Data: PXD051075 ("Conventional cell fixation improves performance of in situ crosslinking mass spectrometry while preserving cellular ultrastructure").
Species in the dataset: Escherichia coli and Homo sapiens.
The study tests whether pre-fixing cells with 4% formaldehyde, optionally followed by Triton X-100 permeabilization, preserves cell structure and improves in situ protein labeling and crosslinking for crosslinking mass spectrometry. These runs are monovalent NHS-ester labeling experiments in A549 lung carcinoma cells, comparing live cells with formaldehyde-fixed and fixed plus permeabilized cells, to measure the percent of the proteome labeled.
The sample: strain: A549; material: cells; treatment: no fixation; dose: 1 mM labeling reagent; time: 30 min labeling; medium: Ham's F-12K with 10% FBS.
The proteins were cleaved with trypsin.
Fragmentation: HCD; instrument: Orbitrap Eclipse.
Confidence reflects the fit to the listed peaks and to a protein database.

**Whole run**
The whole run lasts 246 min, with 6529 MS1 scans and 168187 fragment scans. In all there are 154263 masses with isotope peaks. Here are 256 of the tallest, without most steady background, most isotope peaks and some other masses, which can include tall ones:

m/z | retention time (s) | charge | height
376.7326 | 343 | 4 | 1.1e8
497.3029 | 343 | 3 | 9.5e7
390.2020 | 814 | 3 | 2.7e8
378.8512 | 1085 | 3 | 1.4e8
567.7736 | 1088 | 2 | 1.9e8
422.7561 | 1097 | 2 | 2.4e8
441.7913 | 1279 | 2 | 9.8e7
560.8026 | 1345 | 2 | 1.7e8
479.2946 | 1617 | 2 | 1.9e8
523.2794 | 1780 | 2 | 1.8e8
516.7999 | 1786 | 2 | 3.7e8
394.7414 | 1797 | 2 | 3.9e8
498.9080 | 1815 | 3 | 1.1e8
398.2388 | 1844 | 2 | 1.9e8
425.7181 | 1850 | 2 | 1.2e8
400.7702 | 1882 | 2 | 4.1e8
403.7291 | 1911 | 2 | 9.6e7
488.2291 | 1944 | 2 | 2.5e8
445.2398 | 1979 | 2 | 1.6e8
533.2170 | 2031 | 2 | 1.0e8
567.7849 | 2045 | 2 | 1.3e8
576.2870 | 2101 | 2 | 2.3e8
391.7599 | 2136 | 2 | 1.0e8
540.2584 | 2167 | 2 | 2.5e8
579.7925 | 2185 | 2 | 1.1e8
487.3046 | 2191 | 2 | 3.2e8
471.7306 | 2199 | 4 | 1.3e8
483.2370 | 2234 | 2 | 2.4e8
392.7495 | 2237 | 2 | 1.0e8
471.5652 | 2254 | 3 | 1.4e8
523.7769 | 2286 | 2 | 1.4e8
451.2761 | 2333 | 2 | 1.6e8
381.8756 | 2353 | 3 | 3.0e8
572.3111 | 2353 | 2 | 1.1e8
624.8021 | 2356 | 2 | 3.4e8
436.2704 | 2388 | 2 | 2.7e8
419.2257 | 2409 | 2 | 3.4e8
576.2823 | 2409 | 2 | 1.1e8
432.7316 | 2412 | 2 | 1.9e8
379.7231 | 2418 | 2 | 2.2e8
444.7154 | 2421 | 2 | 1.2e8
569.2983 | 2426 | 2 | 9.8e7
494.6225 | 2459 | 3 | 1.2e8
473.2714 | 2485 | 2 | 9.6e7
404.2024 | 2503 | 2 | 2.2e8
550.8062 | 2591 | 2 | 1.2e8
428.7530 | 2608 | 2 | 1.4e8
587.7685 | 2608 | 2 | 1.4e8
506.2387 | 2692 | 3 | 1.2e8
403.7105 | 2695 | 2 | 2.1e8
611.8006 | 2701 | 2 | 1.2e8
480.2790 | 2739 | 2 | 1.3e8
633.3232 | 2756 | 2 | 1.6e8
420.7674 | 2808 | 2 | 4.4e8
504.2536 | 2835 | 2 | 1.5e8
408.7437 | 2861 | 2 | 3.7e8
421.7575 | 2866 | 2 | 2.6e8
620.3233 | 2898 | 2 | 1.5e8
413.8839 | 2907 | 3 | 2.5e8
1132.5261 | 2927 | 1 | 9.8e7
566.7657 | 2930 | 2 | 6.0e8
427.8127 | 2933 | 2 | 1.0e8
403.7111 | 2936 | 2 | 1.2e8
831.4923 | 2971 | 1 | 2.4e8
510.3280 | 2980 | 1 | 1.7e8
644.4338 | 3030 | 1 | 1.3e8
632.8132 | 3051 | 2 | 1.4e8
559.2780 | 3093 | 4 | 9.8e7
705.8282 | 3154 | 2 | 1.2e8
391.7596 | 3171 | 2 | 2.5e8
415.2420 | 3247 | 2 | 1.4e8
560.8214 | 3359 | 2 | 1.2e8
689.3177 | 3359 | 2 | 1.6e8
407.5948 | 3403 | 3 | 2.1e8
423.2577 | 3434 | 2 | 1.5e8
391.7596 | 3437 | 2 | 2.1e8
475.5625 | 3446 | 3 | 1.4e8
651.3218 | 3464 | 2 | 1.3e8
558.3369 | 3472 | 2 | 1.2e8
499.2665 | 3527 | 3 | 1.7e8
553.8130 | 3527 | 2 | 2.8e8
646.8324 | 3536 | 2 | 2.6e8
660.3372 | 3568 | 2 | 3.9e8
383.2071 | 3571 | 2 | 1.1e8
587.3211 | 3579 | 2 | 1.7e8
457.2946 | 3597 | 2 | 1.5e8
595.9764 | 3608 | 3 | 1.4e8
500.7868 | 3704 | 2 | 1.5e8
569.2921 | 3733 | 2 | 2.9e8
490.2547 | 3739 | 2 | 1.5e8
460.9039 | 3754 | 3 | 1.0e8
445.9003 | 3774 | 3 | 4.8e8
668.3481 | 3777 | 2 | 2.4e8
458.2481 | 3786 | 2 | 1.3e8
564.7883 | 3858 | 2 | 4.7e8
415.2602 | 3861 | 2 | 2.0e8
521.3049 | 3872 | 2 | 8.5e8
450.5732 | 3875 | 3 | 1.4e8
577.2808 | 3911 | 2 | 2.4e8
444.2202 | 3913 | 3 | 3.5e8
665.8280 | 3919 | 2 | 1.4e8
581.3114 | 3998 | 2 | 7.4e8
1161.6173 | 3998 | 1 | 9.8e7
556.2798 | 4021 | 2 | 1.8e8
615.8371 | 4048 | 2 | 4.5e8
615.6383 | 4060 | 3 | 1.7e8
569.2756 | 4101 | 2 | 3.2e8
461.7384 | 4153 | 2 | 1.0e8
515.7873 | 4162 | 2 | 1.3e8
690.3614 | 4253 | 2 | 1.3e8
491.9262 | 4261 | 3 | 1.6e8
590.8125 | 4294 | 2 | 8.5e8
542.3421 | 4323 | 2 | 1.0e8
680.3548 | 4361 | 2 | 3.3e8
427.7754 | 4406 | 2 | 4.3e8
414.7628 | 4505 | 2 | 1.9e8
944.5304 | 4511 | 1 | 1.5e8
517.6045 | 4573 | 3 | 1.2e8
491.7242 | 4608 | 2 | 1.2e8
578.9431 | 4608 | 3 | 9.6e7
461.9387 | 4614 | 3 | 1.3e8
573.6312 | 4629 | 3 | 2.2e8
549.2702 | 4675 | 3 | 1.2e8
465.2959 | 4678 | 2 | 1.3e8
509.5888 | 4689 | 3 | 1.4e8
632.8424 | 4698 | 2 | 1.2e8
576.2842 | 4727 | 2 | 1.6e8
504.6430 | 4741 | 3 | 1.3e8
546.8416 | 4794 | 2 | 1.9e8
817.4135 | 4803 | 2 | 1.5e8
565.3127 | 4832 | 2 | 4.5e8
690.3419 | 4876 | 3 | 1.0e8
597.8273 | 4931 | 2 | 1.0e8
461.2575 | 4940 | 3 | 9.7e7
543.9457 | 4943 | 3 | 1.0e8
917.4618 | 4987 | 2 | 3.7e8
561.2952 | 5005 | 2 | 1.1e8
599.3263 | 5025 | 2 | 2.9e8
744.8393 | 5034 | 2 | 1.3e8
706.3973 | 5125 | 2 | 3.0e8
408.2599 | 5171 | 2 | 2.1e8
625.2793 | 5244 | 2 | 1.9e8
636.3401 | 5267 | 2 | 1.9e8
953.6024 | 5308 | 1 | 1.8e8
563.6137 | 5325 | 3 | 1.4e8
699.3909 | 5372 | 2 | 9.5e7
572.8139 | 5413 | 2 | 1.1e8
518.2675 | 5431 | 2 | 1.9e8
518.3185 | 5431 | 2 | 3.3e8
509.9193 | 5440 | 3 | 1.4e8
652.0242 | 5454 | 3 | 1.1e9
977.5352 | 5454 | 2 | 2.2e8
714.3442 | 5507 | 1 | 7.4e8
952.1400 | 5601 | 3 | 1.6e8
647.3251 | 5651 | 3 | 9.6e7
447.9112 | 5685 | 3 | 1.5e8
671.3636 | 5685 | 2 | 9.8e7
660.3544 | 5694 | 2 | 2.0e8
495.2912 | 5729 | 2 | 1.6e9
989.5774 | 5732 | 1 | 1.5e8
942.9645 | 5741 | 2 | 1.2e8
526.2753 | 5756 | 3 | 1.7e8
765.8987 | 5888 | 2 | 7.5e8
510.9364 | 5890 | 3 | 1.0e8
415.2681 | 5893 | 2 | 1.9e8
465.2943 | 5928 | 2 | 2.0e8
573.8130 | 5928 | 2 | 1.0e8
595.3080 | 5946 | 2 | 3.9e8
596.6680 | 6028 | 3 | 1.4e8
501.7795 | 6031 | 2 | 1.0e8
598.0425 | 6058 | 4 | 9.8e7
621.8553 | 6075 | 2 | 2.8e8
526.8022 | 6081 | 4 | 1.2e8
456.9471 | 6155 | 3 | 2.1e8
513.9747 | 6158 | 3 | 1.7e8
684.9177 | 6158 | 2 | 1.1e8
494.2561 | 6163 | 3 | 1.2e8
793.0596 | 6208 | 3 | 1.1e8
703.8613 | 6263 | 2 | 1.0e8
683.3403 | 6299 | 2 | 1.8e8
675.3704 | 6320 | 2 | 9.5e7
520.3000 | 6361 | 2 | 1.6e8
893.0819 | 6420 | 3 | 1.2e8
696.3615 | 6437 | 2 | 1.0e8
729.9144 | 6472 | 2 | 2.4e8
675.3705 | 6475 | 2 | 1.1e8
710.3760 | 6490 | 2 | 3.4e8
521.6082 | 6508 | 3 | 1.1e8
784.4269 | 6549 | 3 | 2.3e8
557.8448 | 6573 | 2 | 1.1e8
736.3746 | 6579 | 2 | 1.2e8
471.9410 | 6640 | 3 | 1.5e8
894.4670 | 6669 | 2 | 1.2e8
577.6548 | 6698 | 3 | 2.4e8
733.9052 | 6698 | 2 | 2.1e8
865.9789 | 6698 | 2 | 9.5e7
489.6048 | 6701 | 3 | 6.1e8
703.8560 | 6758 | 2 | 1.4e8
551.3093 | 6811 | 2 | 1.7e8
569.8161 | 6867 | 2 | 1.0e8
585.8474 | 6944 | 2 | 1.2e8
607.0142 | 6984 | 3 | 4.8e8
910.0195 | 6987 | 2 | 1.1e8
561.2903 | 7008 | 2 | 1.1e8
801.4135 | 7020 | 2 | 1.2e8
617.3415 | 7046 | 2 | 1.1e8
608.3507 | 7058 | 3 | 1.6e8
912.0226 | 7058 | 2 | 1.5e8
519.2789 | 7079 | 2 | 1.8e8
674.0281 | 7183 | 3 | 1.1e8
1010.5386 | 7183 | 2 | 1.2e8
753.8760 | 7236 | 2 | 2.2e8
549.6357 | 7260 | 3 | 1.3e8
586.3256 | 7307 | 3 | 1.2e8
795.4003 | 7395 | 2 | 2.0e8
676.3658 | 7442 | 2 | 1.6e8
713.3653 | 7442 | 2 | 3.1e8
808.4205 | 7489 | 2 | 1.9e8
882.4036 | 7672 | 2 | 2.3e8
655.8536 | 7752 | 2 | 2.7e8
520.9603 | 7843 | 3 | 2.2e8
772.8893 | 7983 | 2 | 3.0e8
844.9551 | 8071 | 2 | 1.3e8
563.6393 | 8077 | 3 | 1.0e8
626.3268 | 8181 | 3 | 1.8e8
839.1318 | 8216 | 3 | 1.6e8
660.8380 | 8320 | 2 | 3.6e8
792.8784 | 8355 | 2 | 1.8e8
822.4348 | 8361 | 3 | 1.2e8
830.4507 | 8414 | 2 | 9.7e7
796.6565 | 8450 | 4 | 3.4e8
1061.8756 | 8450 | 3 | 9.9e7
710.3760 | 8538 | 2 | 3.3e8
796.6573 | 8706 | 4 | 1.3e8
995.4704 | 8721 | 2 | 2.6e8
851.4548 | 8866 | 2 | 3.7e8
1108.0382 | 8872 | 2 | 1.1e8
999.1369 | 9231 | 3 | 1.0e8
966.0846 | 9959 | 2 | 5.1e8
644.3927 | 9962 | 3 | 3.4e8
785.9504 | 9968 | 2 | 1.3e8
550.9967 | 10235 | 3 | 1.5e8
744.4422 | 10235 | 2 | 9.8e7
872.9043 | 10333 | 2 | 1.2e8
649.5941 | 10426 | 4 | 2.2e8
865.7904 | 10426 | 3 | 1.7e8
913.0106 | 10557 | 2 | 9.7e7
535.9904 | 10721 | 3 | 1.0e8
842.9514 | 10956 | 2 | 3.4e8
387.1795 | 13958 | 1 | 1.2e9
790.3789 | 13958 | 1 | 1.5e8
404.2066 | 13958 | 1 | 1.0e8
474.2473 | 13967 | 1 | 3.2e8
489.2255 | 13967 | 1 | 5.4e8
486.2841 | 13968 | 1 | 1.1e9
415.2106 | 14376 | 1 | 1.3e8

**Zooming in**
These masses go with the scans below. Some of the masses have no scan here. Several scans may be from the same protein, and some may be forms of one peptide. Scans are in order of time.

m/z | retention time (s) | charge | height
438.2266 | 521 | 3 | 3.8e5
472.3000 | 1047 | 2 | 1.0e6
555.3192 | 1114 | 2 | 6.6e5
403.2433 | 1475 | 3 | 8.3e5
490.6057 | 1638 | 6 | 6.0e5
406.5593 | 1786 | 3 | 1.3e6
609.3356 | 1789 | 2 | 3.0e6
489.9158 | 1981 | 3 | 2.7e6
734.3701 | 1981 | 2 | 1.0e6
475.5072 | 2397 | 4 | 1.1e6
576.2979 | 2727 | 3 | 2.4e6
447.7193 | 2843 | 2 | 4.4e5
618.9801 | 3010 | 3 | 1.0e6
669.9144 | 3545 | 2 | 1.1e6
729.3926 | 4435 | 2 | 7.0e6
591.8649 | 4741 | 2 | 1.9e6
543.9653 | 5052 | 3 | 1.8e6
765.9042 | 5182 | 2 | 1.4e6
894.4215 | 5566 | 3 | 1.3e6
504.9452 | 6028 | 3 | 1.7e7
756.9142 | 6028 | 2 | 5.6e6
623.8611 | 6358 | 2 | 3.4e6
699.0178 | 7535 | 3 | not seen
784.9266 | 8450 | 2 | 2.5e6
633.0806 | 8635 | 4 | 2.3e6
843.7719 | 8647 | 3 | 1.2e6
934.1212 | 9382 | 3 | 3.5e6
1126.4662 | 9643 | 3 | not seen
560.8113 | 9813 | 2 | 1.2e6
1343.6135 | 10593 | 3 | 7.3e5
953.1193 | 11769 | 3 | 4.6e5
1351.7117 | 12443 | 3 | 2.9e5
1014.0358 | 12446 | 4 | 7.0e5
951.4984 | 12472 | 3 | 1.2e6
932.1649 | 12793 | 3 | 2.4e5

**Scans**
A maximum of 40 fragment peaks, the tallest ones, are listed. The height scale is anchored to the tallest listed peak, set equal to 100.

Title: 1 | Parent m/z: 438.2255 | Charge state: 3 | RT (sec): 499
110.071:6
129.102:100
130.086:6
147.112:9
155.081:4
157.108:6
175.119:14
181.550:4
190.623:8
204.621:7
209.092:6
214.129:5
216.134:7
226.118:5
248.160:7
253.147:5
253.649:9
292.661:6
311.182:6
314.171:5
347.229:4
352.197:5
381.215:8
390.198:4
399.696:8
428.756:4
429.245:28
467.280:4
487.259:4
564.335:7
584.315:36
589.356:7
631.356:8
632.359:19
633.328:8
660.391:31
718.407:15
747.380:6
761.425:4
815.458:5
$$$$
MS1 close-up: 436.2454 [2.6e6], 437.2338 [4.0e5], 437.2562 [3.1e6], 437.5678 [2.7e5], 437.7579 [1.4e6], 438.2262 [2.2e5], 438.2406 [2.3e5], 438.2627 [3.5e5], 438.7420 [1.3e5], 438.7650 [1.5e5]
Proposed sequence: TNLSVHEDKNR, 60%
Ion assignments:
  175.119 y1
  399.696 y6²⁺
  157.108 y1-H2O
  110.071 H immonium

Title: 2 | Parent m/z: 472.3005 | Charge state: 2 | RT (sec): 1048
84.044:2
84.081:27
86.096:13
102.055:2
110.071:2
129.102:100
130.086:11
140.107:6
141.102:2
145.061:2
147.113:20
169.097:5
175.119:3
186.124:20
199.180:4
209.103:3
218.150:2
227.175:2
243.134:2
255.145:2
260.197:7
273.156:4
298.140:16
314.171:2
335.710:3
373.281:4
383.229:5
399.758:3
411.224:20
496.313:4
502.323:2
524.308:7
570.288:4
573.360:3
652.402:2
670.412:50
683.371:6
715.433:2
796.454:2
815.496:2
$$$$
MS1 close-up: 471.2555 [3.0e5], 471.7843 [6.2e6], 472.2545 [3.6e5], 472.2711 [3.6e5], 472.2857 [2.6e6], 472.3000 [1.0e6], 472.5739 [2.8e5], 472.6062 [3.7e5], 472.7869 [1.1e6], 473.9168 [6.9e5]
Proposed sequence: KGK[Propionyl]NVTLK, 85%
Ion assignments:
  147.113 y1
  260.197 y2
  815.496 y7
  186.124 b2
  129.102 y1-H2O
  130.086 y1-NH3
  169.097 b2-NH3
  84.081 K-NH3 immonium
  86.096 L/I immonium

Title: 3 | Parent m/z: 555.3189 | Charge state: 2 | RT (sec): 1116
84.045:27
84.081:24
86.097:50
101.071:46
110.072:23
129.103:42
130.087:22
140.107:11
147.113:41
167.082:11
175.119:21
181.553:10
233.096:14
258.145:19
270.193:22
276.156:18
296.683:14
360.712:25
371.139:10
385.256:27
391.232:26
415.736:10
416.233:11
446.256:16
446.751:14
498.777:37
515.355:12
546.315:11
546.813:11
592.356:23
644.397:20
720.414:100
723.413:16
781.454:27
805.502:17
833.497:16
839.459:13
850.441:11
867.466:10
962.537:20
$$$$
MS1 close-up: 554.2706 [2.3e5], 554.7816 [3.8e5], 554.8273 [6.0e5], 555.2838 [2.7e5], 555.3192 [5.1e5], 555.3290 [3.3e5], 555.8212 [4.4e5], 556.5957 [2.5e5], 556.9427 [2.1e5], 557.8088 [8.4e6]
Proposed sequence: ISQHEAK[Propionyl]IK, 90%
Ion assignments:
  147.113 y1
  515.355 y4
  644.397 y5
  781.454 y6
  391.232 y6²⁺
  498.777 y8²⁺
  850.441 b7
  129.103 y1-H2O
  130.087 y1-NH3
  446.256 y7-H2O²⁺
  446.751 y7-NH3²⁺
  546.315 prec-H2O²⁺
  84.045 E-H2O immonium
  84.081 K-NH3 immonium
  86.097 L/I immonium
  101.071 Q immonium
  110.072 H immonium
  546.813 prec-H2O²⁺+i

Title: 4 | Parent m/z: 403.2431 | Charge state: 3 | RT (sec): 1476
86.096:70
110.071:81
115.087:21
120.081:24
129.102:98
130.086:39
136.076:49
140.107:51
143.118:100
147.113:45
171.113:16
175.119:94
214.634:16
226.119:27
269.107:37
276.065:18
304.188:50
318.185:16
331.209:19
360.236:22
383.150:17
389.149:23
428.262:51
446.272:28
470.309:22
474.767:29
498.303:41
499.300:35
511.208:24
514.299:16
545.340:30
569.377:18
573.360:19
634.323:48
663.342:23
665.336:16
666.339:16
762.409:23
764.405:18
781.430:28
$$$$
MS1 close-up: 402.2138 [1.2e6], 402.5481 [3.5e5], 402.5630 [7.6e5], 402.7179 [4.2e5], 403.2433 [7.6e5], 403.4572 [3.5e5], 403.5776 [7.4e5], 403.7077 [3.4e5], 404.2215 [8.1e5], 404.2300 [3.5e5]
Proposed sequence: LRVEHEK[Propionyl]LK, 90%
Ion assignments:
  147.113 y1
  573.360 y4
  498.303 b4
  318.185 b5²⁺
  764.405 b6
  474.767 b7²⁺
  129.102 y1-H2O
  130.086 y1-NH3
  470.309 a4
  86.096 L/I immonium
  110.071 H immonium

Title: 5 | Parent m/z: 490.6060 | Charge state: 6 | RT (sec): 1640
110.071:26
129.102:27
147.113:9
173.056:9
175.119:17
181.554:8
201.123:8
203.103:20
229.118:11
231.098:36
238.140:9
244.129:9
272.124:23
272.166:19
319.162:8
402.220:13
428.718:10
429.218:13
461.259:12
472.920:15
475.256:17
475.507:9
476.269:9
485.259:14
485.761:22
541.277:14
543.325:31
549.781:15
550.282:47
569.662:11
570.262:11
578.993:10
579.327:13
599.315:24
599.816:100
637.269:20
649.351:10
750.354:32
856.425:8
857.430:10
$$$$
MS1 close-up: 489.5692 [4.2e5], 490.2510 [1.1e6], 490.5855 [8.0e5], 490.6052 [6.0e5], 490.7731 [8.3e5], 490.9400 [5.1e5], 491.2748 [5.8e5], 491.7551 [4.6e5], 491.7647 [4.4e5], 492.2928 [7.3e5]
Proposed sequence: RGHSAQIAKPIRPGQHPAASPTHPSAIR, 60%
Ion assignments:
  175.119 y1
  543.325 y5
  272.166 y5²⁺
  402.220 y12³⁺
  319.162 b6²⁺
  578.993 b16³⁺
  110.071 H immonium
  579.327 b16³⁺+i

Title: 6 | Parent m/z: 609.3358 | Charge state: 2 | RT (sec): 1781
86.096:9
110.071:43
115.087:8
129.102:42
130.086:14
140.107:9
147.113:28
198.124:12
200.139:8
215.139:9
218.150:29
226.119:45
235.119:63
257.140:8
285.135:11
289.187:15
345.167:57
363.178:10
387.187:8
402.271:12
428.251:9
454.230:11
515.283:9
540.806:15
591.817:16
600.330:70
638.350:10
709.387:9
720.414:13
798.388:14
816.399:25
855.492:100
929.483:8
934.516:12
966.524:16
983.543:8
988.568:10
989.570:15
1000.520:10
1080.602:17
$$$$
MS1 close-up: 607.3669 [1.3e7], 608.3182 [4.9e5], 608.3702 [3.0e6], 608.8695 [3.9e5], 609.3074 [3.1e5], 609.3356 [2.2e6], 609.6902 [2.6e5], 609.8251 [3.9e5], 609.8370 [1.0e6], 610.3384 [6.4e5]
Proposed sequence: HPQPGAVELAAK, 99%
Ion assignments:
  147.113 y1
  218.150 y2
  289.187 y3
  402.271 y4
  855.492 y9
  428.251 y9²⁺
  983.543 y10
  1080.602 y11
  540.806 y11²⁺
  235.119 b2
  363.178 b3
  816.399 b8
  929.483 b9
  1000.520 b10
  129.102 y1-H2O
  130.086 y1-NH3
  200.139 y2-H2O
  966.524 y10-NH3
  345.167 b3-H2O
  798.388 b8-H2O
  600.330 prec-H2O²⁺
  198.124 PQ-CO internal
  226.119 PQ internal
  454.230 PGAVE internal
  86.096 L/I immonium
  110.071 H immonium

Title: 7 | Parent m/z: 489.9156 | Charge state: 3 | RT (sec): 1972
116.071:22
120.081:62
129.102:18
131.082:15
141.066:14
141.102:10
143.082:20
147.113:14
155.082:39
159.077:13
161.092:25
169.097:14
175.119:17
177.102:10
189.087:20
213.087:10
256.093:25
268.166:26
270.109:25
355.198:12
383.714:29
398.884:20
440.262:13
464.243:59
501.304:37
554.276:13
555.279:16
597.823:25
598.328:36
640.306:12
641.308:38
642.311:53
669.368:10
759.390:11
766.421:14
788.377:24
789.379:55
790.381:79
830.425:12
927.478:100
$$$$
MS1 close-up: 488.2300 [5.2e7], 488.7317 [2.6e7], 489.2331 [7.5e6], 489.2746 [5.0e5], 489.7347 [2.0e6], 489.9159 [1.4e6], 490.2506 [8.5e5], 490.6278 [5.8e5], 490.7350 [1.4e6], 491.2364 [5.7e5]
Proposed sequence: ASDPGLPAEEPKEK, 99%
Ion assignments:
  147.113 y1
  501.304 y4
  759.390 y6
  830.425 y7
  927.478 y8
  464.243 y8²⁺
  597.823 y11²⁺
  398.884 y11³⁺
  159.077 b2
  129.102 y1-H2O
  141.066 b2-H2O
  256.093 b3-H2O
  131.082 a2
  268.166 PGL internal
  270.109 DPG internal
  355.198 EPK internal
  598.328 y11²⁺+i

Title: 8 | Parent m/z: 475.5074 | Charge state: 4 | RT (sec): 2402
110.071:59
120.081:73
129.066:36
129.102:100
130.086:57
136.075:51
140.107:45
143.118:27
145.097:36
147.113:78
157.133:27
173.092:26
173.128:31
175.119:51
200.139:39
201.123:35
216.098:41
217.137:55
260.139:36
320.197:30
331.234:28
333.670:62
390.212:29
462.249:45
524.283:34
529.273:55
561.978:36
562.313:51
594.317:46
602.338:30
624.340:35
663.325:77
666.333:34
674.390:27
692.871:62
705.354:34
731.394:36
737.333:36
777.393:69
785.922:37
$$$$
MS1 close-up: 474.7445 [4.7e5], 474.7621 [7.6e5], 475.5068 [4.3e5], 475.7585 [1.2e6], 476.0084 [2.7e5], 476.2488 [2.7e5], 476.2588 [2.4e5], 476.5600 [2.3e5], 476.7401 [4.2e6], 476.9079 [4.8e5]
Proposed sequence: TNLSVHEDKNRVPYVK, 90%
Ion assignments:
  147.113 y1
  624.340 y10²⁺
  692.871 y11²⁺
  462.249 y11³⁺
  785.922 y13²⁺
  524.283 y13³⁺
  561.978 y14³⁺
  216.098 b2
  129.102 y1-H2O
  130.086 y1-NH3
  110.071 H immonium
  136.075 Y immonium
  562.313 y14³⁺+i

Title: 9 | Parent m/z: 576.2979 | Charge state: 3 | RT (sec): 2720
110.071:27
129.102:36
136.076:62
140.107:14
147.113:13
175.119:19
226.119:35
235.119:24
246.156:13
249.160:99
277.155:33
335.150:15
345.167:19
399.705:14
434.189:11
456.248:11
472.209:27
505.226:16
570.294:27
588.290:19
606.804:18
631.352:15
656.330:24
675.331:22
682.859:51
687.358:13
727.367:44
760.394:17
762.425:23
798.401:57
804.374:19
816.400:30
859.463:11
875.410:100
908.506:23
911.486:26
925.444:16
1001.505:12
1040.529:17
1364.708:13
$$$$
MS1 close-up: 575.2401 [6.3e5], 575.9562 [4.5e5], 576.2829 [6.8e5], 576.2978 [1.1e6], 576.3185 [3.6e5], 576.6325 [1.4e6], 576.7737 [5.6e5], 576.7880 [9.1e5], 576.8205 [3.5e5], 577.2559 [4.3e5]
Compared with scan 6, this peptide measures about 509.21 Da heavier. Shared peaks include that scan's b2 and b8. Shifted by that mass: that scan's y1 to 656.330 (y4 here), y2 to 727.367 (y5 here), y3 to 798.401 (y6 here), y4 to 911.486 (y7 here), y9 to 1364.708 (y12 here).
Proposed sequence: HPQPGAVELAAK[Propionyl]HC[Carbamidomethyl]R, 90%
Ion assignments:
  175.119 y1
  335.150 y2
  472.209 y3
  656.330 y4
  727.367 y5
  798.401 y6
  399.705 y6²⁺
  911.486 y7
  456.248 y7²⁺
  1040.529 y8
  1364.708 y12
  682.859 y12²⁺
  235.119 b2
  588.290 b6
  687.358 b7
  816.400 b8
  345.167 b3-H2O
  226.119 PQ internal
  110.071 H immonium

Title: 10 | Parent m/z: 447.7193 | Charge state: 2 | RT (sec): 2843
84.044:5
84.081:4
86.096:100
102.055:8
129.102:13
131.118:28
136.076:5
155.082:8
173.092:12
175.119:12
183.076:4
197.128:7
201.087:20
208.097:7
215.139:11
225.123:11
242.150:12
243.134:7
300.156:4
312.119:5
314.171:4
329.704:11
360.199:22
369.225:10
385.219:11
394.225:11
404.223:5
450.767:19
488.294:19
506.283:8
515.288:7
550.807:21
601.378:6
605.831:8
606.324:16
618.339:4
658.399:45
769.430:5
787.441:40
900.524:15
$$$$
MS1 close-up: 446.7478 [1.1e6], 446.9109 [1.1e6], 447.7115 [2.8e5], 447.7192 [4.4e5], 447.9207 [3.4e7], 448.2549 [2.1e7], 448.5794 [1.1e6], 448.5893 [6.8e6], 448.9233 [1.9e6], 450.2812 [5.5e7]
Proposed sequence: unknown

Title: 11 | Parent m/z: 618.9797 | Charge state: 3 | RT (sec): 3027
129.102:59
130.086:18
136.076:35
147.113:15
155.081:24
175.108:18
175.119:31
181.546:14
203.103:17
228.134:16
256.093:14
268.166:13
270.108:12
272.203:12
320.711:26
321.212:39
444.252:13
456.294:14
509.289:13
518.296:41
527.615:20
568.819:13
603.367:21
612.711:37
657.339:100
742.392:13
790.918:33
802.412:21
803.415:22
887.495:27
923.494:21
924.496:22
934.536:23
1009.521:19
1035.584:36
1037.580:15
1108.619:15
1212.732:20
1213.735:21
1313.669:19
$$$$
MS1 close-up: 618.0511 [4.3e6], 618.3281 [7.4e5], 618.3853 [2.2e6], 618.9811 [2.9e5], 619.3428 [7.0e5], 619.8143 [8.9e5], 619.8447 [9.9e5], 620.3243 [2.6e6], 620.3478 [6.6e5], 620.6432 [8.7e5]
Proposed sequence: ASDPGLPAEEPK[Propionyl]EKSSR at M+1, 25% / ASDPGLPAEEPKEK[Propionyl]SSR at M+1, 15%
Ion assignments under the best match:
  175.119 y1
  887.495 y7
  444.252 y7²⁺
  1313.669 y11
  657.339 y11²⁺
  742.392 y13²⁺
  790.918 y14²⁺
  527.615 y14³⁺
  256.093 b3-H2O
  268.166 PGL internal
  270.108 DPG internal

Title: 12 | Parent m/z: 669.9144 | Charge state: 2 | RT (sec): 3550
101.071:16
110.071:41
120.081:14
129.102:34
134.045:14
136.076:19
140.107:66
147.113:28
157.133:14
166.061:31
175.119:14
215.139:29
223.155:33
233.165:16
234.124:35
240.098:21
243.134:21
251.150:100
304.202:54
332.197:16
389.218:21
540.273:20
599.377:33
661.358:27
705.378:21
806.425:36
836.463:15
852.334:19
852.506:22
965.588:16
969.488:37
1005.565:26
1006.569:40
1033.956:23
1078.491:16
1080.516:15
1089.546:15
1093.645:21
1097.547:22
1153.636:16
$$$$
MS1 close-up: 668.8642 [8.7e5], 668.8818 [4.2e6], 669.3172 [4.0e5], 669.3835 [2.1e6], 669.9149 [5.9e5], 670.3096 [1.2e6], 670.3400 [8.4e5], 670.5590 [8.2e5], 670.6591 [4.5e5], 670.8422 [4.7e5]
Proposed sequence: RVNALK[Propionyl]NLQVK, 40%
Ion assignments:
  147.113 y1
  852.506 b7
  965.588 b8
  1093.645 b9
  129.102 y1-H2O
  101.071 Q immonium

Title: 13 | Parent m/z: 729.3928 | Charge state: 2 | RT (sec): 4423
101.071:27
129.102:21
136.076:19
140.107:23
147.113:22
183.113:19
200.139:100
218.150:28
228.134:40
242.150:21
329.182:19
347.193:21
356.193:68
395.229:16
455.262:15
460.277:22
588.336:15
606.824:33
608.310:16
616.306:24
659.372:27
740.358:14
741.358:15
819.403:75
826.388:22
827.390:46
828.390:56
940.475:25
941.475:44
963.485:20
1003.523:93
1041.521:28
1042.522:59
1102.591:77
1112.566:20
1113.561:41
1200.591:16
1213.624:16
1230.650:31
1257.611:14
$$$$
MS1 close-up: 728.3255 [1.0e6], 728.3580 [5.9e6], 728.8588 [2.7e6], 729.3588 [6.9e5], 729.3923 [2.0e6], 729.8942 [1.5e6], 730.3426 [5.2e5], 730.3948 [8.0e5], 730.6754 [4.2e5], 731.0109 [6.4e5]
Proposed sequence: NLQVK[Propionyl]C[Carbamidomethyl]AQIEAK, 90%
Ion assignments:
  147.113 y1
  218.150 y2
  347.193 y3
  460.277 y4
  588.336 y5
  659.372 y6
  819.403 y7
  1003.523 y8
  1102.591 y9
  1230.650 y10
  228.134 b2
  356.193 b3
  455.262 b4
  129.102 y1-H2O
  329.182 y3-H2O
  1213.624 y10-NH3
  606.824 y10-H2O²⁺
  200.139 a2
  242.150 LQ internal
  101.071 Q immonium

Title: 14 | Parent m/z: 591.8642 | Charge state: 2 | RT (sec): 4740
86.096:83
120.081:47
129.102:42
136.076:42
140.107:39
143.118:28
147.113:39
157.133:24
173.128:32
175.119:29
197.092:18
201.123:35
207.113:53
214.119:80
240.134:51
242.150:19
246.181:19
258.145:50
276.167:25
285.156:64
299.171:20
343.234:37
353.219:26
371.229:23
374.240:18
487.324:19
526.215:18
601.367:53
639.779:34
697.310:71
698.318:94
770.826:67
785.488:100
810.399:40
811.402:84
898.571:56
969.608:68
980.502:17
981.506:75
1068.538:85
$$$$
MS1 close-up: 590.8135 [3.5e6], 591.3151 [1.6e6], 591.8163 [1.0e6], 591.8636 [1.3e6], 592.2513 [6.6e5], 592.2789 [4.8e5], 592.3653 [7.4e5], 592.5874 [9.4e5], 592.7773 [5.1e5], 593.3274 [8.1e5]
Proposed sequence: VNALK[Propionyl]NLQVK, 90%
Ion assignments:
  147.113 y1
  246.181 y2
  374.240 y3
  487.324 y4
  601.367 y5
  785.488 y6
  898.571 y7
  969.608 y8
  214.119 b2
  285.156 b3
  129.102 y1-H2O
  197.092 b2-NH3
  299.171 NAL internal
  86.096 L/I immonium

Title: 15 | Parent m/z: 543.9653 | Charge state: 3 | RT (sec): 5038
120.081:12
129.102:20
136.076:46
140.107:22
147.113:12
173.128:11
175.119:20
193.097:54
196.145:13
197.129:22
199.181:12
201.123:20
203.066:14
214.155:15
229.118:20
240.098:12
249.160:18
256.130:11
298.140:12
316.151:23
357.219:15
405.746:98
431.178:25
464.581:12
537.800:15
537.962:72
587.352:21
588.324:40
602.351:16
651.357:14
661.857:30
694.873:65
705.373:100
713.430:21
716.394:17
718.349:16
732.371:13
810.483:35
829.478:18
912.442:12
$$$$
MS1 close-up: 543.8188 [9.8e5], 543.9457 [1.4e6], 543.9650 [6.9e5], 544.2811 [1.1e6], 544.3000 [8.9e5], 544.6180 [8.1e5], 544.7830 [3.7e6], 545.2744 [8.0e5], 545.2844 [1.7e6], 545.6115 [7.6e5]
Proposed sequence: QISSLRDEVEAK[Propionyl]AK, 35%
Ion assignments:
  147.113 y1
  602.351 y5
  651.357 y11²⁺
  694.873 y12²⁺
  129.102 y1-H2O
  201.123 y2-NH3
  912.442 b8-NH3
  214.155 a2
  537.962 prec-H2O³⁺

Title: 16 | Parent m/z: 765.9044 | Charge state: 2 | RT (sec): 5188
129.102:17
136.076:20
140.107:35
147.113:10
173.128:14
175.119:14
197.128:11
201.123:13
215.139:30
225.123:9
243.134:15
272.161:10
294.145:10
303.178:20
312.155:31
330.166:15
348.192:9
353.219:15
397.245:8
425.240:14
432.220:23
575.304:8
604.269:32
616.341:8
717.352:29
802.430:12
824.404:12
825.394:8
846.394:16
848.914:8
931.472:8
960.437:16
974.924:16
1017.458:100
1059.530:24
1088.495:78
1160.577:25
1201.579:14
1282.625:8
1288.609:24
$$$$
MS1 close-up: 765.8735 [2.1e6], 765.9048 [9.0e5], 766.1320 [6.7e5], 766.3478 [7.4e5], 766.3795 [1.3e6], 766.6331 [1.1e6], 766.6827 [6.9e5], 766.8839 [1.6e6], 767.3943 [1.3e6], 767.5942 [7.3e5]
Proposed sequence: VSK[Propionyl]TGAEGAVLDEAK, 25%
Ion assignments:
  147.113 y1
  575.304 y5
  802.430 y8
  931.472 y9
  1059.530 y11
  1160.577 y12
  129.102 y1-H2O
  201.123 y2-NH3
  330.166 y3-NH3
  353.219 b3-H2O

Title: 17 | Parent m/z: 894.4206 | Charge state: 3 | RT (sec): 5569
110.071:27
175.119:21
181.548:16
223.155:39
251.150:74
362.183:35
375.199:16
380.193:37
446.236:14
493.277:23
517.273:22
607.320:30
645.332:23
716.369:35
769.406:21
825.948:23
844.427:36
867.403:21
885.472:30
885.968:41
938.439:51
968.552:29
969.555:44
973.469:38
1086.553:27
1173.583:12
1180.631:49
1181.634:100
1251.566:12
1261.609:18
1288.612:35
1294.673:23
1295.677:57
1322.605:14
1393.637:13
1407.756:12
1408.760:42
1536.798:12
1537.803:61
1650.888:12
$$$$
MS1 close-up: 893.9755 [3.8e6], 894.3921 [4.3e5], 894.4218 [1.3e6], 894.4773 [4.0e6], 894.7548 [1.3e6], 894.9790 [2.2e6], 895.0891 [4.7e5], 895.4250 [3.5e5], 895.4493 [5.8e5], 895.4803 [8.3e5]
Proposed sequence: MAEIGEHVAPSEAAN[Deamidated]SLEQAQAAAER, 98%
Ion assignments:
  175.119 y1
  375.199 y3
  446.236 y4
  517.273 y5
  645.332 y6
  716.369 y7
  844.427 y8
  973.469 y9
  1086.553 y10
  1173.583 y11
  1288.612 y12
  867.403 b8
  938.439 b9
  1251.566 b12
  1322.605 b13
  1393.637 b14
  110.071 H immonium

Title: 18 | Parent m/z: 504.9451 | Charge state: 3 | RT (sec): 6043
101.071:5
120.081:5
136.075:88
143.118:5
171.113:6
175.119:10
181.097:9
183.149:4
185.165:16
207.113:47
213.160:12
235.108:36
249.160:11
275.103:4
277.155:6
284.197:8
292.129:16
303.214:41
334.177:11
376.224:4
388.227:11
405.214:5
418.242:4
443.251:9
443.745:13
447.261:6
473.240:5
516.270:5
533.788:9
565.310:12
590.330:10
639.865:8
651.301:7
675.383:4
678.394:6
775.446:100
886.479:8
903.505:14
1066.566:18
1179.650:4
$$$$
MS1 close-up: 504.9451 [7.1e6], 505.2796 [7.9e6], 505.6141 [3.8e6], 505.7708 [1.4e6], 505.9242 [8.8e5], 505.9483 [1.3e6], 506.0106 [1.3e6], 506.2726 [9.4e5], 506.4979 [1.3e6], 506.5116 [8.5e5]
Proposed sequence: YAVLYQPLFDKR, 99%
Ion assignments:
  175.119 y1
  303.214 y2
  418.242 y3
  565.310 y4
  678.394 y5
  775.446 y6
  388.227 y6²⁺
  903.505 y7
  1066.566 y8
  533.788 y8²⁺
  1179.650 y9
  590.330 y9²⁺
  639.865 y10²⁺
  675.383 y11²⁺
  235.108 b2
  334.177 b3
  447.261 b4
  886.479 y7-NH3
  443.251 y7-H2O²⁺
  443.745 y7-NH3²⁺
  207.113 a2
  143.118 AV-CO internal
  171.113 AV internal
  185.165 VL-CO internal
  213.160 VL internal
  249.160 LY-CO internal
  277.155 LY internal
  284.197 AVL internal
  292.129 YQ internal
  376.224 VLY internal
  405.214 LYQ internal
  473.240 PLFD internal
  101.071 Q immonium
  120.081 F immonium
  136.075 Y immonium

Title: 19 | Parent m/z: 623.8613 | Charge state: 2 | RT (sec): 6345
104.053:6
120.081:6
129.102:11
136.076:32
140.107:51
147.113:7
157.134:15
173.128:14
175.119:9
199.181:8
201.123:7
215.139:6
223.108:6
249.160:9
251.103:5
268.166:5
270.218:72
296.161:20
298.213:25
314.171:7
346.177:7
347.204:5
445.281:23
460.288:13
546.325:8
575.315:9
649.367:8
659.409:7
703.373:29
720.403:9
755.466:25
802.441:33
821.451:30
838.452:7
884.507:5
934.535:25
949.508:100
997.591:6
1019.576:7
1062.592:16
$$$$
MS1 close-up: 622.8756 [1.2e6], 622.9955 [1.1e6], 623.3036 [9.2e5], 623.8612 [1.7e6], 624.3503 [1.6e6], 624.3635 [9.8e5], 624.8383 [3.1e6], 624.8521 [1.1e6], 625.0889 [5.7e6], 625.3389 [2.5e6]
Proposed sequence: K[Propionyl]LFVQDLATR, 90%
Ion assignments:
  175.119 y1
  347.204 y3
  460.288 y4
  575.315 y5
  703.373 y6
  802.441 y7
  949.508 y8
  1062.592 y9
  298.213 b2
  445.281 b3
  157.134 a1
  270.218 a2
  120.081 F immonium

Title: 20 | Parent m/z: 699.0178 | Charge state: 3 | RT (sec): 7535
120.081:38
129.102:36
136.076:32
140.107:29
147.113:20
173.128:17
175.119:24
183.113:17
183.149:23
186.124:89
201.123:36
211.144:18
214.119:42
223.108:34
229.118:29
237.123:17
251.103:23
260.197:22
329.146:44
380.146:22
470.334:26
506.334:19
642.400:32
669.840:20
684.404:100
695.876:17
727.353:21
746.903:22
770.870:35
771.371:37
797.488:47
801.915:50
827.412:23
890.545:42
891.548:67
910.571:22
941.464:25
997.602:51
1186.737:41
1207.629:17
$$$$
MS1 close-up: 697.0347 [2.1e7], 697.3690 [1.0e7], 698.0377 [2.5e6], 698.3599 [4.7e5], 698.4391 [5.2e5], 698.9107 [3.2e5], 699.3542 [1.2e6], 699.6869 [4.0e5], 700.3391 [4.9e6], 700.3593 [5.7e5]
Proposed sequence: NVDLLSDMVQEHDEPILK, 99%
Ion assignments:
  147.113 y1
  260.197 y2
  470.334 y4
  1207.629 y10
  669.840 y11²⁺
  727.353 y12²⁺
  770.870 y13²⁺
  827.412 y14²⁺
  941.464 y16²⁺
  214.119 b2
  329.146 b3
  129.102 y1-H2O
  186.124 a2
  771.371 y13²⁺+i

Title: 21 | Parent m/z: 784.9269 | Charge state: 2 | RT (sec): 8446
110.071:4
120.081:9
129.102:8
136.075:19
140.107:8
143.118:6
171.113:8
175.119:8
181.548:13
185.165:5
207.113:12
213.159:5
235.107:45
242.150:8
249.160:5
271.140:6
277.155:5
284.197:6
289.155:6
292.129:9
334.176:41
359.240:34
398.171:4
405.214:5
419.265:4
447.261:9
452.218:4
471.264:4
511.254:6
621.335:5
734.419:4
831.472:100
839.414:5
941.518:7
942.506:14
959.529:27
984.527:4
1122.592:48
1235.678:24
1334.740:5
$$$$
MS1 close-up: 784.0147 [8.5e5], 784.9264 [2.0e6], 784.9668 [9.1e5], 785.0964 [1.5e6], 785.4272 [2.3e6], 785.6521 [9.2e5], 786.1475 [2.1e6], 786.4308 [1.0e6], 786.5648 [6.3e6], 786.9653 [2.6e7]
Against scan 18, this peptide measures about 56.03 Da heavier. Shared peaks include that scan's b2, b3, b4 and y1. Shifted by that mass: scan 18's y2 to 359.240, y4 to 621.335, y5 to 734.419, y6 to 831.472, y7 to 959.529.
Proposed sequence: YAVLYQPLFDK[Propionyl]R, 90%
Ion assignments:
  175.119 y1
  359.240 y2
  621.335 y4
  734.419 y5
  831.472 y6
  959.529 y7
  1122.592 y8
  1235.678 y9
  1334.740 y10
  235.107 b2
  334.176 b3
  447.261 b4
  941.518 y7-H2O
  942.506 y7-NH3
  471.264 y7-H2O²⁺
  207.113 a2
  419.265 a4
  143.118 AV-CO internal
  171.113 AV internal
  185.165 VL-CO internal
  213.159 VL internal
  249.160 LY-CO internal
  277.155 LY internal
  284.197 AVL internal
  292.129 YQ internal
  405.214 LYQ internal
  120.081 F immonium
  136.075 Y immonium

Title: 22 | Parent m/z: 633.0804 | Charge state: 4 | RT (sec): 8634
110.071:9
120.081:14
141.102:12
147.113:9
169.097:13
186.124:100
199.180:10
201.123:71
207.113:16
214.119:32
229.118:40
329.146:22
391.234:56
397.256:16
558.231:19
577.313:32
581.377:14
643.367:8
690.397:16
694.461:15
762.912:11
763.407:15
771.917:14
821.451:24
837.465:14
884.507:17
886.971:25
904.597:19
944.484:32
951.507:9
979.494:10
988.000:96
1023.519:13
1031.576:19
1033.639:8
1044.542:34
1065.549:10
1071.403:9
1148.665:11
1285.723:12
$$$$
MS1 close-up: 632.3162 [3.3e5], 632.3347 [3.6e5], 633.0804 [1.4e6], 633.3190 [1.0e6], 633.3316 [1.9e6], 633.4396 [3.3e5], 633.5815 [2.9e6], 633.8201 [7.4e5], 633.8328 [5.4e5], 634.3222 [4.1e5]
Relative to scan 20, the neutral mass is about 434.26 Da heavier. Shared peaks include scan 20's b2, b3 and y1. Shifted by that mass, divided by the ion's charge: that scan's y2 to 694.461 (y5 here), y4 to 904.597 (y7 here), y11²⁺ to 886.971 (y14²⁺ here), y12²⁺ to 944.484 (y15²⁺ here), y13²⁺ to 988.000 (y16²⁺ here).
Proposed sequence: NVDLLSDMVQEHDEPILK[Propionyl]HLK, 90%
Ion assignments:
  147.113 y1
  397.256 y3
  581.377 y4
  694.461 y5
  904.597 y7
  1033.639 y8
  1148.665 y9
  1285.723 y10
  643.367 y10²⁺
  771.917 y12²⁺
  821.451 y13²⁺
  886.971 y14²⁺
  944.484 y15²⁺
  988.000 y16²⁺
  1044.542 y17²⁺
  214.119 b2
  329.146 b3
  762.912 y12-H2O²⁺
  763.407 y12-NH3²⁺
  979.494 y16-NH3²⁺
  186.124 a2
  201.123 LS internal
  229.118 DL internal
  110.071 H immonium

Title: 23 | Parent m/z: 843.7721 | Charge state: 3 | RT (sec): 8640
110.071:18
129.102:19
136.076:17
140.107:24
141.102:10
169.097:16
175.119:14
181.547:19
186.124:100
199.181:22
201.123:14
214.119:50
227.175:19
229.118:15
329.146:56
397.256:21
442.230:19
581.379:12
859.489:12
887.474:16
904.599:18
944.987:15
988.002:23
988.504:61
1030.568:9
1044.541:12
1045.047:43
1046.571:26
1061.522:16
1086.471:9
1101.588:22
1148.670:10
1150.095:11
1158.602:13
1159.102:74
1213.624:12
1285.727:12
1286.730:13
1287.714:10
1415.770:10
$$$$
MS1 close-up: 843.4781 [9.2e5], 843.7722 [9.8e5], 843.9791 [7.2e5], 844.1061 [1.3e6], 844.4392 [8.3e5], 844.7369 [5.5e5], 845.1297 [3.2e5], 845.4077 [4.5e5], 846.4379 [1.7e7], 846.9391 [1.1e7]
Proposed sequence: NVDLLSDMVQEHDEPILK[Propionyl]HLK, 40%
Ion assignments:
  397.256 y3
  581.379 y4
  904.599 y7
  1148.670 y9
  1285.727 y10
  988.002 y16²⁺
  1044.541 y17²⁺
  1158.602 y19²⁺
  214.119 b2
  329.146 b3
  442.230 b4
  129.102 y1-H2O
  1150.095 y19-NH3²⁺
  186.124 a2
  199.181 LL-CO internal
  201.123 LS internal
  227.175 LL internal
  229.118 DL internal
  110.071 H immonium
  1286.730 y10+i

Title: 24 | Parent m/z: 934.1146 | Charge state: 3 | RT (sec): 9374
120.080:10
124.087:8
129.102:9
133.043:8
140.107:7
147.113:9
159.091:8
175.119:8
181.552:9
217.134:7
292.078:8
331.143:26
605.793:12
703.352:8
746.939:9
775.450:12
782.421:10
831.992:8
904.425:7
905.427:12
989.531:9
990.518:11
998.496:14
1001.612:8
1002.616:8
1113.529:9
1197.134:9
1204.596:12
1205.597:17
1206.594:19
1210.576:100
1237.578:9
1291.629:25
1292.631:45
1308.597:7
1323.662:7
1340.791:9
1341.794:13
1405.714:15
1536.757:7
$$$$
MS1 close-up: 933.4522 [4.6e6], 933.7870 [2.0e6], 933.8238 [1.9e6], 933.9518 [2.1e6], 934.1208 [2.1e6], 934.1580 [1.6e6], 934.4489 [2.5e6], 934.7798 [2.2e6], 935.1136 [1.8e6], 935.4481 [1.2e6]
Proposed sequence: TK[Propionyl]QEEFESIEEALPDTDVLYMTR, 40%
Ion assignments:
  175.119 y1
  782.421 y6
  998.496 y8
  1113.529 y9
  1210.576 y10
  605.793 y10²⁺
  1323.662 y11
  120.080 F immonium

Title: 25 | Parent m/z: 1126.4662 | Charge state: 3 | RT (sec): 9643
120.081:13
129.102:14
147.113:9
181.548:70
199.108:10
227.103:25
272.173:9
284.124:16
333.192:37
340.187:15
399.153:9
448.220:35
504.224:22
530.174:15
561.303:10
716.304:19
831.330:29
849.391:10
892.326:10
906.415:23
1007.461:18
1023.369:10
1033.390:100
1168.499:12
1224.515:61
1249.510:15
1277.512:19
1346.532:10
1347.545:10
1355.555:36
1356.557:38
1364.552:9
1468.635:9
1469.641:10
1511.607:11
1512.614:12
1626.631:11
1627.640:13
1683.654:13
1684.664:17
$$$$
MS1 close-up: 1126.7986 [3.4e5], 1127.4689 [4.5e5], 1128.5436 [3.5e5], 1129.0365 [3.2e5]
Proposed sequence: MRSEPDDSDPFSFDGPEIMGC[Carbamidomethyl]TGC[Carbamidomethyl]QIDWK, 99%
Ion assignments:
  147.113 y1
  333.192 y2
  448.220 y3
  561.303 y4
  849.391 y6
  906.415 y7
  1007.461 y8
  1224.515 y10
  1355.555 y11
  1468.635 y12
  504.224 b4
  716.304 b6
  831.330 b7
  1033.390 b9
  1277.512 b11
  1364.552 b12
  1511.607 b13
  1626.631 b14
  1683.654 b15
  129.102 y1-H2O
  1346.532 b12-H2O
  1249.510 a11
  199.108 EP-CO internal
  227.103 EP internal
  284.124 GPE internal
  340.187 PEI internal
  399.153 DGPE internal
  530.174 PDDSD internal
  120.081 F immonium
  1347.545 b12-H2O+i
  1356.557 y11+i
  1469.641 y12+i
  1512.614 b13+i
  1627.640 b14+i
  1684.664 b15+i

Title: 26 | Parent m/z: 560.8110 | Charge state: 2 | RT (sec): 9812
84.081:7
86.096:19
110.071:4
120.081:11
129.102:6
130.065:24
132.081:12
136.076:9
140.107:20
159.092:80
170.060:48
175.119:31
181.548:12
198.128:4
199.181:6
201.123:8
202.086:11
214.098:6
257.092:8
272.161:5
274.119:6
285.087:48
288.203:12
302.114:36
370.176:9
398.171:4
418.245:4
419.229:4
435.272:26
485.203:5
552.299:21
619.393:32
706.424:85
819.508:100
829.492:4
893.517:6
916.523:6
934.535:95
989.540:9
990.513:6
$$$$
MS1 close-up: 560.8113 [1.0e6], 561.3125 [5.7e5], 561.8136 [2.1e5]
Proposed sequence: WDLSK[Propionyl]FLR, 90%
Ion assignments:
  175.119 y1
  288.203 y2
  435.272 y3
  619.393 y4
  706.424 y5
  819.508 y6
  934.535 y7
  302.114 b2
  418.245 y3-NH3
  916.523 y7-H2O
  274.119 a2
  552.299 prec-NH3²⁺
  201.123 LS internal
  272.161 SK[Propionyl] internal
  419.229 SK[Propionyl]F internal
  86.096 L/I immonium
  120.081 F immonium
  159.092 W immonium

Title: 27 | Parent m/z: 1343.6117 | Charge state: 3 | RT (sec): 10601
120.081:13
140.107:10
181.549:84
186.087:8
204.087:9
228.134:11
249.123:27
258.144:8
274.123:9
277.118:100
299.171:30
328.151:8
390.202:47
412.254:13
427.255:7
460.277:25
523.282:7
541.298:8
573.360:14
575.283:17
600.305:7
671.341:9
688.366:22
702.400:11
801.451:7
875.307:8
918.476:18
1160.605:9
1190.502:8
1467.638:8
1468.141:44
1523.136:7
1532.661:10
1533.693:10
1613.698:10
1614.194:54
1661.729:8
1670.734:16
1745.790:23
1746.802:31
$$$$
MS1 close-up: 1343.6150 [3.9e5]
Proposed sequence: FEIINAIYEPTEEEC[Carbamidomethyl]EWKPDEEDEISEELK[Propionyl]EK at M+2, 40%
Ion assignments:
  460.277 y3
  573.360 y4
  702.400 y5
  918.476 y7
  1160.605 y9
  1745.790 y14
  1467.638 y23²⁺
  1613.698 y25²⁺
  277.118 b2
  390.202 b3
  688.366 b6
  801.451 b7
  258.144 y2-H2O
  600.305 b5-NH3
  671.341 b6-NH3
  249.123 a2
  186.087 NA internal
  228.134 IN internal
  299.171 INA internal
  328.151 EPT internal
  412.254 IINA internal
  427.255 ELK[Propionyl] internal
  120.081 F immonium
  1468.141 y23²⁺+i
  1614.194 y25²⁺+i
  1746.802 y14+i

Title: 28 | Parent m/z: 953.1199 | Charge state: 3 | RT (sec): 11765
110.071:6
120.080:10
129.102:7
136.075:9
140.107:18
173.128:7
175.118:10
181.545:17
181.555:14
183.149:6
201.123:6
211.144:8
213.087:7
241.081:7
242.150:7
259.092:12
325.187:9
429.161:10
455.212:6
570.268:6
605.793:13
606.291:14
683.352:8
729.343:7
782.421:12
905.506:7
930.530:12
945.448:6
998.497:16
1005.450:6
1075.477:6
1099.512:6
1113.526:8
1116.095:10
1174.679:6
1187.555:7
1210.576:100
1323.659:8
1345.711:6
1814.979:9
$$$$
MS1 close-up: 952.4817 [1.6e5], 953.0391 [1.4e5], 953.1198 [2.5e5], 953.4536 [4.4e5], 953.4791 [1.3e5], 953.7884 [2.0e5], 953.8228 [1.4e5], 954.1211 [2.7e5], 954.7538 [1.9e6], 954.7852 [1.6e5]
Proposed sequence: GTK[Propionyl]QEEFESIEEALPDTDVLYMTR, 40%
Ion assignments:
  175.118 y1
  570.268 y4
  683.352 y5
  782.421 y6
  998.497 y8
  1113.526 y9
  1210.576 y10
  605.793 y10²⁺
  1323.659 y11
  729.343 b6
  1005.450 b8
  325.187 b3-H2O
  1187.555 b10-H2O
  173.128 SI-CO internal
  183.149 LP-CO internal
  201.123 SI internal
  211.144 LP internal
  213.087 PD internal
  241.081 EE-H2O internal
  259.092 EE internal
  429.161 PDTD internal
  120.080 F immonium
  136.075 Y immonium
  606.291 y10²⁺+i

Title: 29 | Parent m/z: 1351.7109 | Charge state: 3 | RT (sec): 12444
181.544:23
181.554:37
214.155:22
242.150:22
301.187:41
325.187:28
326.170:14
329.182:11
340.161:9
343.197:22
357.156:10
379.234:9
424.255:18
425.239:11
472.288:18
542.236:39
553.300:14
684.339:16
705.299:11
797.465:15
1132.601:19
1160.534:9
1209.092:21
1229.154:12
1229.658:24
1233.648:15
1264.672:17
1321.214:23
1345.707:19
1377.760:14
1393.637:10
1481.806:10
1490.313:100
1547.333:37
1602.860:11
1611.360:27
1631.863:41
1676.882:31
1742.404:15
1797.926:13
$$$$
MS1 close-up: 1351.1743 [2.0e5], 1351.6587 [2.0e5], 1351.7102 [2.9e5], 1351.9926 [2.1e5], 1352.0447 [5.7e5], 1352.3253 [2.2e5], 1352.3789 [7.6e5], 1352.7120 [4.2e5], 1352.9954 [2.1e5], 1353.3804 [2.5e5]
Proposed sequence: QLTVQMMQNPQILAALQERLDGLVETPTGYIESLPR, 90%
Ion assignments:
  472.288 y4
  1132.601 y10
  1233.648 y11
  1631.863 y15
  1229.154 y22²⁺
  1264.672 y23²⁺
  1321.214 y24²⁺
  1377.760 y25²⁺
  1490.313 y27²⁺
  1547.333 y28²⁺
  1611.360 y29²⁺
  1676.882 y30²⁺
  1742.404 y31²⁺
  242.150 b2
  343.197 b3
  1481.806 y27-NH3²⁺
  1602.860 y29-NH3²⁺
  1797.926 y32-NH3²⁺
  325.187 b3-H2O
  326.170 b3-NH3
  424.255 b4-H2O
  425.239 b4-NH3
  553.300 b5-NH3
  684.339 b6-NH3
  214.155 a2
  1345.707 prec-H2O³⁺
  329.182 TVQ internal
  340.161 QNP internal
  1229.658 y22²⁺+i

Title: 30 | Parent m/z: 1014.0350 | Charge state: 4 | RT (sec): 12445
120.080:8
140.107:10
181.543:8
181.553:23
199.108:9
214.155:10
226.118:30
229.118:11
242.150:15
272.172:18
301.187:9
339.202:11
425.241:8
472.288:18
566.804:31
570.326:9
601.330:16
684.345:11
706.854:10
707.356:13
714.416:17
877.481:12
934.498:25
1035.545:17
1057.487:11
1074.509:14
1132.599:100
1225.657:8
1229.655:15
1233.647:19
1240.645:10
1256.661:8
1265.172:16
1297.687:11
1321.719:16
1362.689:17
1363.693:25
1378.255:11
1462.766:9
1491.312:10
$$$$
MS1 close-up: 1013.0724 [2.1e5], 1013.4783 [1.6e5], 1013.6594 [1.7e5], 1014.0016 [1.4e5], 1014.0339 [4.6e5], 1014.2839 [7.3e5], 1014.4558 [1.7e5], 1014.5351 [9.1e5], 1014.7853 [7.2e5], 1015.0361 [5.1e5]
Same neutral mass as scan 29, at another charge and at about the same time. Shared peaks include that scan's b2, y4, y10 and y11.
Proposed sequence: QLTVQMMQNPQILAALQERLDGLVETPTGYIESLPR, 90%
Ion assignments:
  272.172 y2
  472.288 y4
  601.330 y5
  714.416 y6
  877.481 y7
  934.498 y8
  1035.545 y9
  1132.599 y10
  566.804 y10²⁺
  1233.647 y11
  1362.689 y12
  242.150 b2
  570.326 b5
  1074.509 b9
  425.241 b4-NH3
  684.345 b6-NH3
  1057.487 b9-NH3
  214.155 a2
  199.108 TP internal
  226.118 PQ internal
  229.118 LD internal
  339.202 PQI internal
  1363.693 y12+i

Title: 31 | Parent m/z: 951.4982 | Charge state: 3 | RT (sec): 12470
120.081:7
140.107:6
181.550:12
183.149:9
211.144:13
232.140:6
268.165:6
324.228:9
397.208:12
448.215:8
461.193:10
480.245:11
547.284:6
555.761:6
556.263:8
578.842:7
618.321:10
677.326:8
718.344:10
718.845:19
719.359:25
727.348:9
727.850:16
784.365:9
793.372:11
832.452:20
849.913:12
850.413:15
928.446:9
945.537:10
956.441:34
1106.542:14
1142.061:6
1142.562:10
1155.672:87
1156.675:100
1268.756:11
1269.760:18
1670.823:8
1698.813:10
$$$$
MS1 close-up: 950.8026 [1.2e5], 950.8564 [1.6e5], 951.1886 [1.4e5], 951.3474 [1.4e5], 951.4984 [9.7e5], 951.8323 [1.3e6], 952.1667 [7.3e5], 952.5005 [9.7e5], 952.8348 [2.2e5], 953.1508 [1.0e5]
Proposed sequence: C[Carbamidomethyl]GSRPPPGFPGLETMLPLLLTAVSEGR, 99%
Ion assignments:
  232.140 y2
  448.215 y4
  547.284 y5
  618.321 y6
  832.452 y8
  945.537 y9
  1155.672 y11
  1268.756 y12
  461.193 b4
  956.441 b9
  555.761 b11²⁺
  727.348 b14²⁺
  718.344 b14-H2O²⁺
  928.446 a9
  183.149 LP-CO internal
  211.144 LP internal
  268.165 PGL internal
  324.228 LPL internal
  397.208 PGLE internal
  120.081 F immonium
  556.263 b11²⁺+i
  727.850 b14²⁺+i
  1156.675 y11+i

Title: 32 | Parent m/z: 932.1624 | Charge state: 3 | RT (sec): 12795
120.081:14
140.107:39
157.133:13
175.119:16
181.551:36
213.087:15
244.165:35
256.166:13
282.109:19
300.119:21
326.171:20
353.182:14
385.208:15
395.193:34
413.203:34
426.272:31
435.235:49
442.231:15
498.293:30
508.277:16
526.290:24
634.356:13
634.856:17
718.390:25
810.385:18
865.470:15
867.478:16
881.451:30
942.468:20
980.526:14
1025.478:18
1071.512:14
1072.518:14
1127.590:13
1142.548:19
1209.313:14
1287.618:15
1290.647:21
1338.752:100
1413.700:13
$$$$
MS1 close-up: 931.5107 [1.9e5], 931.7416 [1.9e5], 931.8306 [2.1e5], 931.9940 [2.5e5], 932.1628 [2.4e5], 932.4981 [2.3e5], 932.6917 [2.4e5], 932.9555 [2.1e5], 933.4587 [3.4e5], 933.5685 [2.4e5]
Proposed sequence: NINK[Propionyl]SLSALGNVISALAEGSTYVPYR at M+1, 35%
Ion assignments:
  175.119 y1
  435.235 y3
  942.468 y8
  1071.512 y9
  1142.548 y10
  1413.700 y13
  634.356 b12²⁺
  634.856 b12²⁺+i
  1072.518 y9+i

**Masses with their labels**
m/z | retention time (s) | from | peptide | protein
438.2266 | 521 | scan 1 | TNLSVHEDKNR (uncertain) | KIF5B (or a close relative), if the peptide is right
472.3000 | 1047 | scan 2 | KGK[Propionyl]NVTLK | NAP1L1
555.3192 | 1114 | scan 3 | ISQHEAK[Propionyl]IK | KIF5B (or a close relative)
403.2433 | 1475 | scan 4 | LRVEHEK[Propionyl]LK | KIF5B
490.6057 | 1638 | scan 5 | RGHSAQIAKPIRPGQHPAASPTHPSAIR (uncertain) | KIF5B, if the peptide is right
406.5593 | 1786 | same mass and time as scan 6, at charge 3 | HPQPGAVELAAK | CAD
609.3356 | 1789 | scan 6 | HPQPGAVELAAK | CAD
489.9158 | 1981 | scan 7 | ASDPGLPAEEPKEK | CAD
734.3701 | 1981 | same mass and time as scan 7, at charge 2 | ASDPGLPAEEPKEK | CAD
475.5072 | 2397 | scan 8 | TNLSVHEDKNRVPYVK | KIF5B
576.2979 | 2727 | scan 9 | HPQPGAVELAAK[Propionyl]HC[Carbamidomethyl]R | CAD
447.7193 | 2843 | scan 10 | unknown | -
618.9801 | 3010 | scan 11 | ASDPGLPAEEPK[Propionyl]EKSSR at M+1 (only a guess) | CAD, if the peptide is right
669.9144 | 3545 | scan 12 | RVNALK[Propionyl]NLQVK (only a guess) | NAP1L1, if the peptide is right
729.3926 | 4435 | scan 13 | NLQVK[Propionyl]C[Carbamidomethyl]AQIEAK | NAP1L1
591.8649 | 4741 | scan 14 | VNALK[Propionyl]NLQVK | NAP1L1
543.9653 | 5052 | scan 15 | QISSLRDEVEAK[Propionyl]AK (only a guess) | KIF5B, if the peptide is right
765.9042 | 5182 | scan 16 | VSK[Propionyl]TGAEGAVLDEAK (only a guess) | KIF5B (or a close relative), if the peptide is right
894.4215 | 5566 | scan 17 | MAEIGEHVAPSEAAN[Deamidated]SLEQAQAAAER | CAD
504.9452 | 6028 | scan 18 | YAVLYQPLFDKR | NAP1L1
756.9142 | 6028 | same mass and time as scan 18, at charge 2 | YAVLYQPLFDKR | NAP1L1
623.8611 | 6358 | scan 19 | K[Propionyl]LFVQDLATR | KIF5B
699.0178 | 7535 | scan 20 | NVDLLSDMVQEHDEPILK | NAP1L1
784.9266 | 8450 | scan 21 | YAVLYQPLFDK[Propionyl]R | NAP1L1
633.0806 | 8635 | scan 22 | NVDLLSDMVQEHDEPILK[Propionyl]HLK | NAP1L1
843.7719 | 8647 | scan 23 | NVDLLSDMVQEHDEPILK[Propionyl]HLK (only a guess) | NAP1L1, if the peptide is right
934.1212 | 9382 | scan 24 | TK[Propionyl]QEEFESIEEALPDTDVLYMTR (only a guess) | CAD, if the peptide is right
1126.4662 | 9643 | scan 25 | MRSEPDDSDPFSFDGPEIMGC[Carbamidomethyl]TGC[Carbamidomethyl]QIDWK | NAP1L1
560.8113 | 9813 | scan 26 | WDLSK[Propionyl]FLR | CAD
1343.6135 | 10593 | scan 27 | FEIINAIYEPTEEEC[Carbamidomethyl]EWKPDEEDEISEELK[Propionyl]EK at M+2 (only a guess) | NAP1L1, if the peptide is right
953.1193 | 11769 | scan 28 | GTK[Propionyl]QEEFESIEEALPDTDVLYMTR (only a guess) | CAD, if the peptide is right
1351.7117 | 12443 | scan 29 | QLTVQMMQNPQILAALQERLDGLVETPTGYIESLPR | NAP1L1
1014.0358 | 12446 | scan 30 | QLTVQMMQNPQILAALQERLDGLVETPTGYIESLPR | NAP1L1
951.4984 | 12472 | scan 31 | C[Carbamidomethyl]GSRPPPGFPGLETMLPLLLTAVSEGR | CAD
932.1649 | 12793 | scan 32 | NINK[Propionyl]SLSALGNVISALAEGSTYVPYR at M+1 (only a guess) | KIF5B, if the peptide is right

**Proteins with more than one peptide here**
- Scans 2, 13, 14, 18, 20, 21, 22, 25, 29 and 30: 8 peptides of Nucleosome assembly protein 1-like 1 (NAP1L1, P55209). These scans cover residues 37-72, 78-94, 106-117, 177-197 and 235-271 of its 391 residues. Scans 12, 23 and 27 may belong here too.
- Scans 3, 4, 8 and 19: 4 peptides of Kinesin-1 heavy chain (KIF5B, P33176). These scans cover residues 151-166, 636-644, 747-755 and 801-810 of its 963 residues. 1 of the peptides could also come from a close relative. Scans 1, 5, 15, 16 and 32 may belong here too.
- Scans 6, 7, 9, 17, 26 and 31: 6 peptides of Multifunctional protein CAD (CAD, P27708). These scans cover residues 522-547, 743-750, 1696-1722, 1858-1871 and 2025-2039 of its 2225 residues. Scans 11, 24 and 28 may belong here too.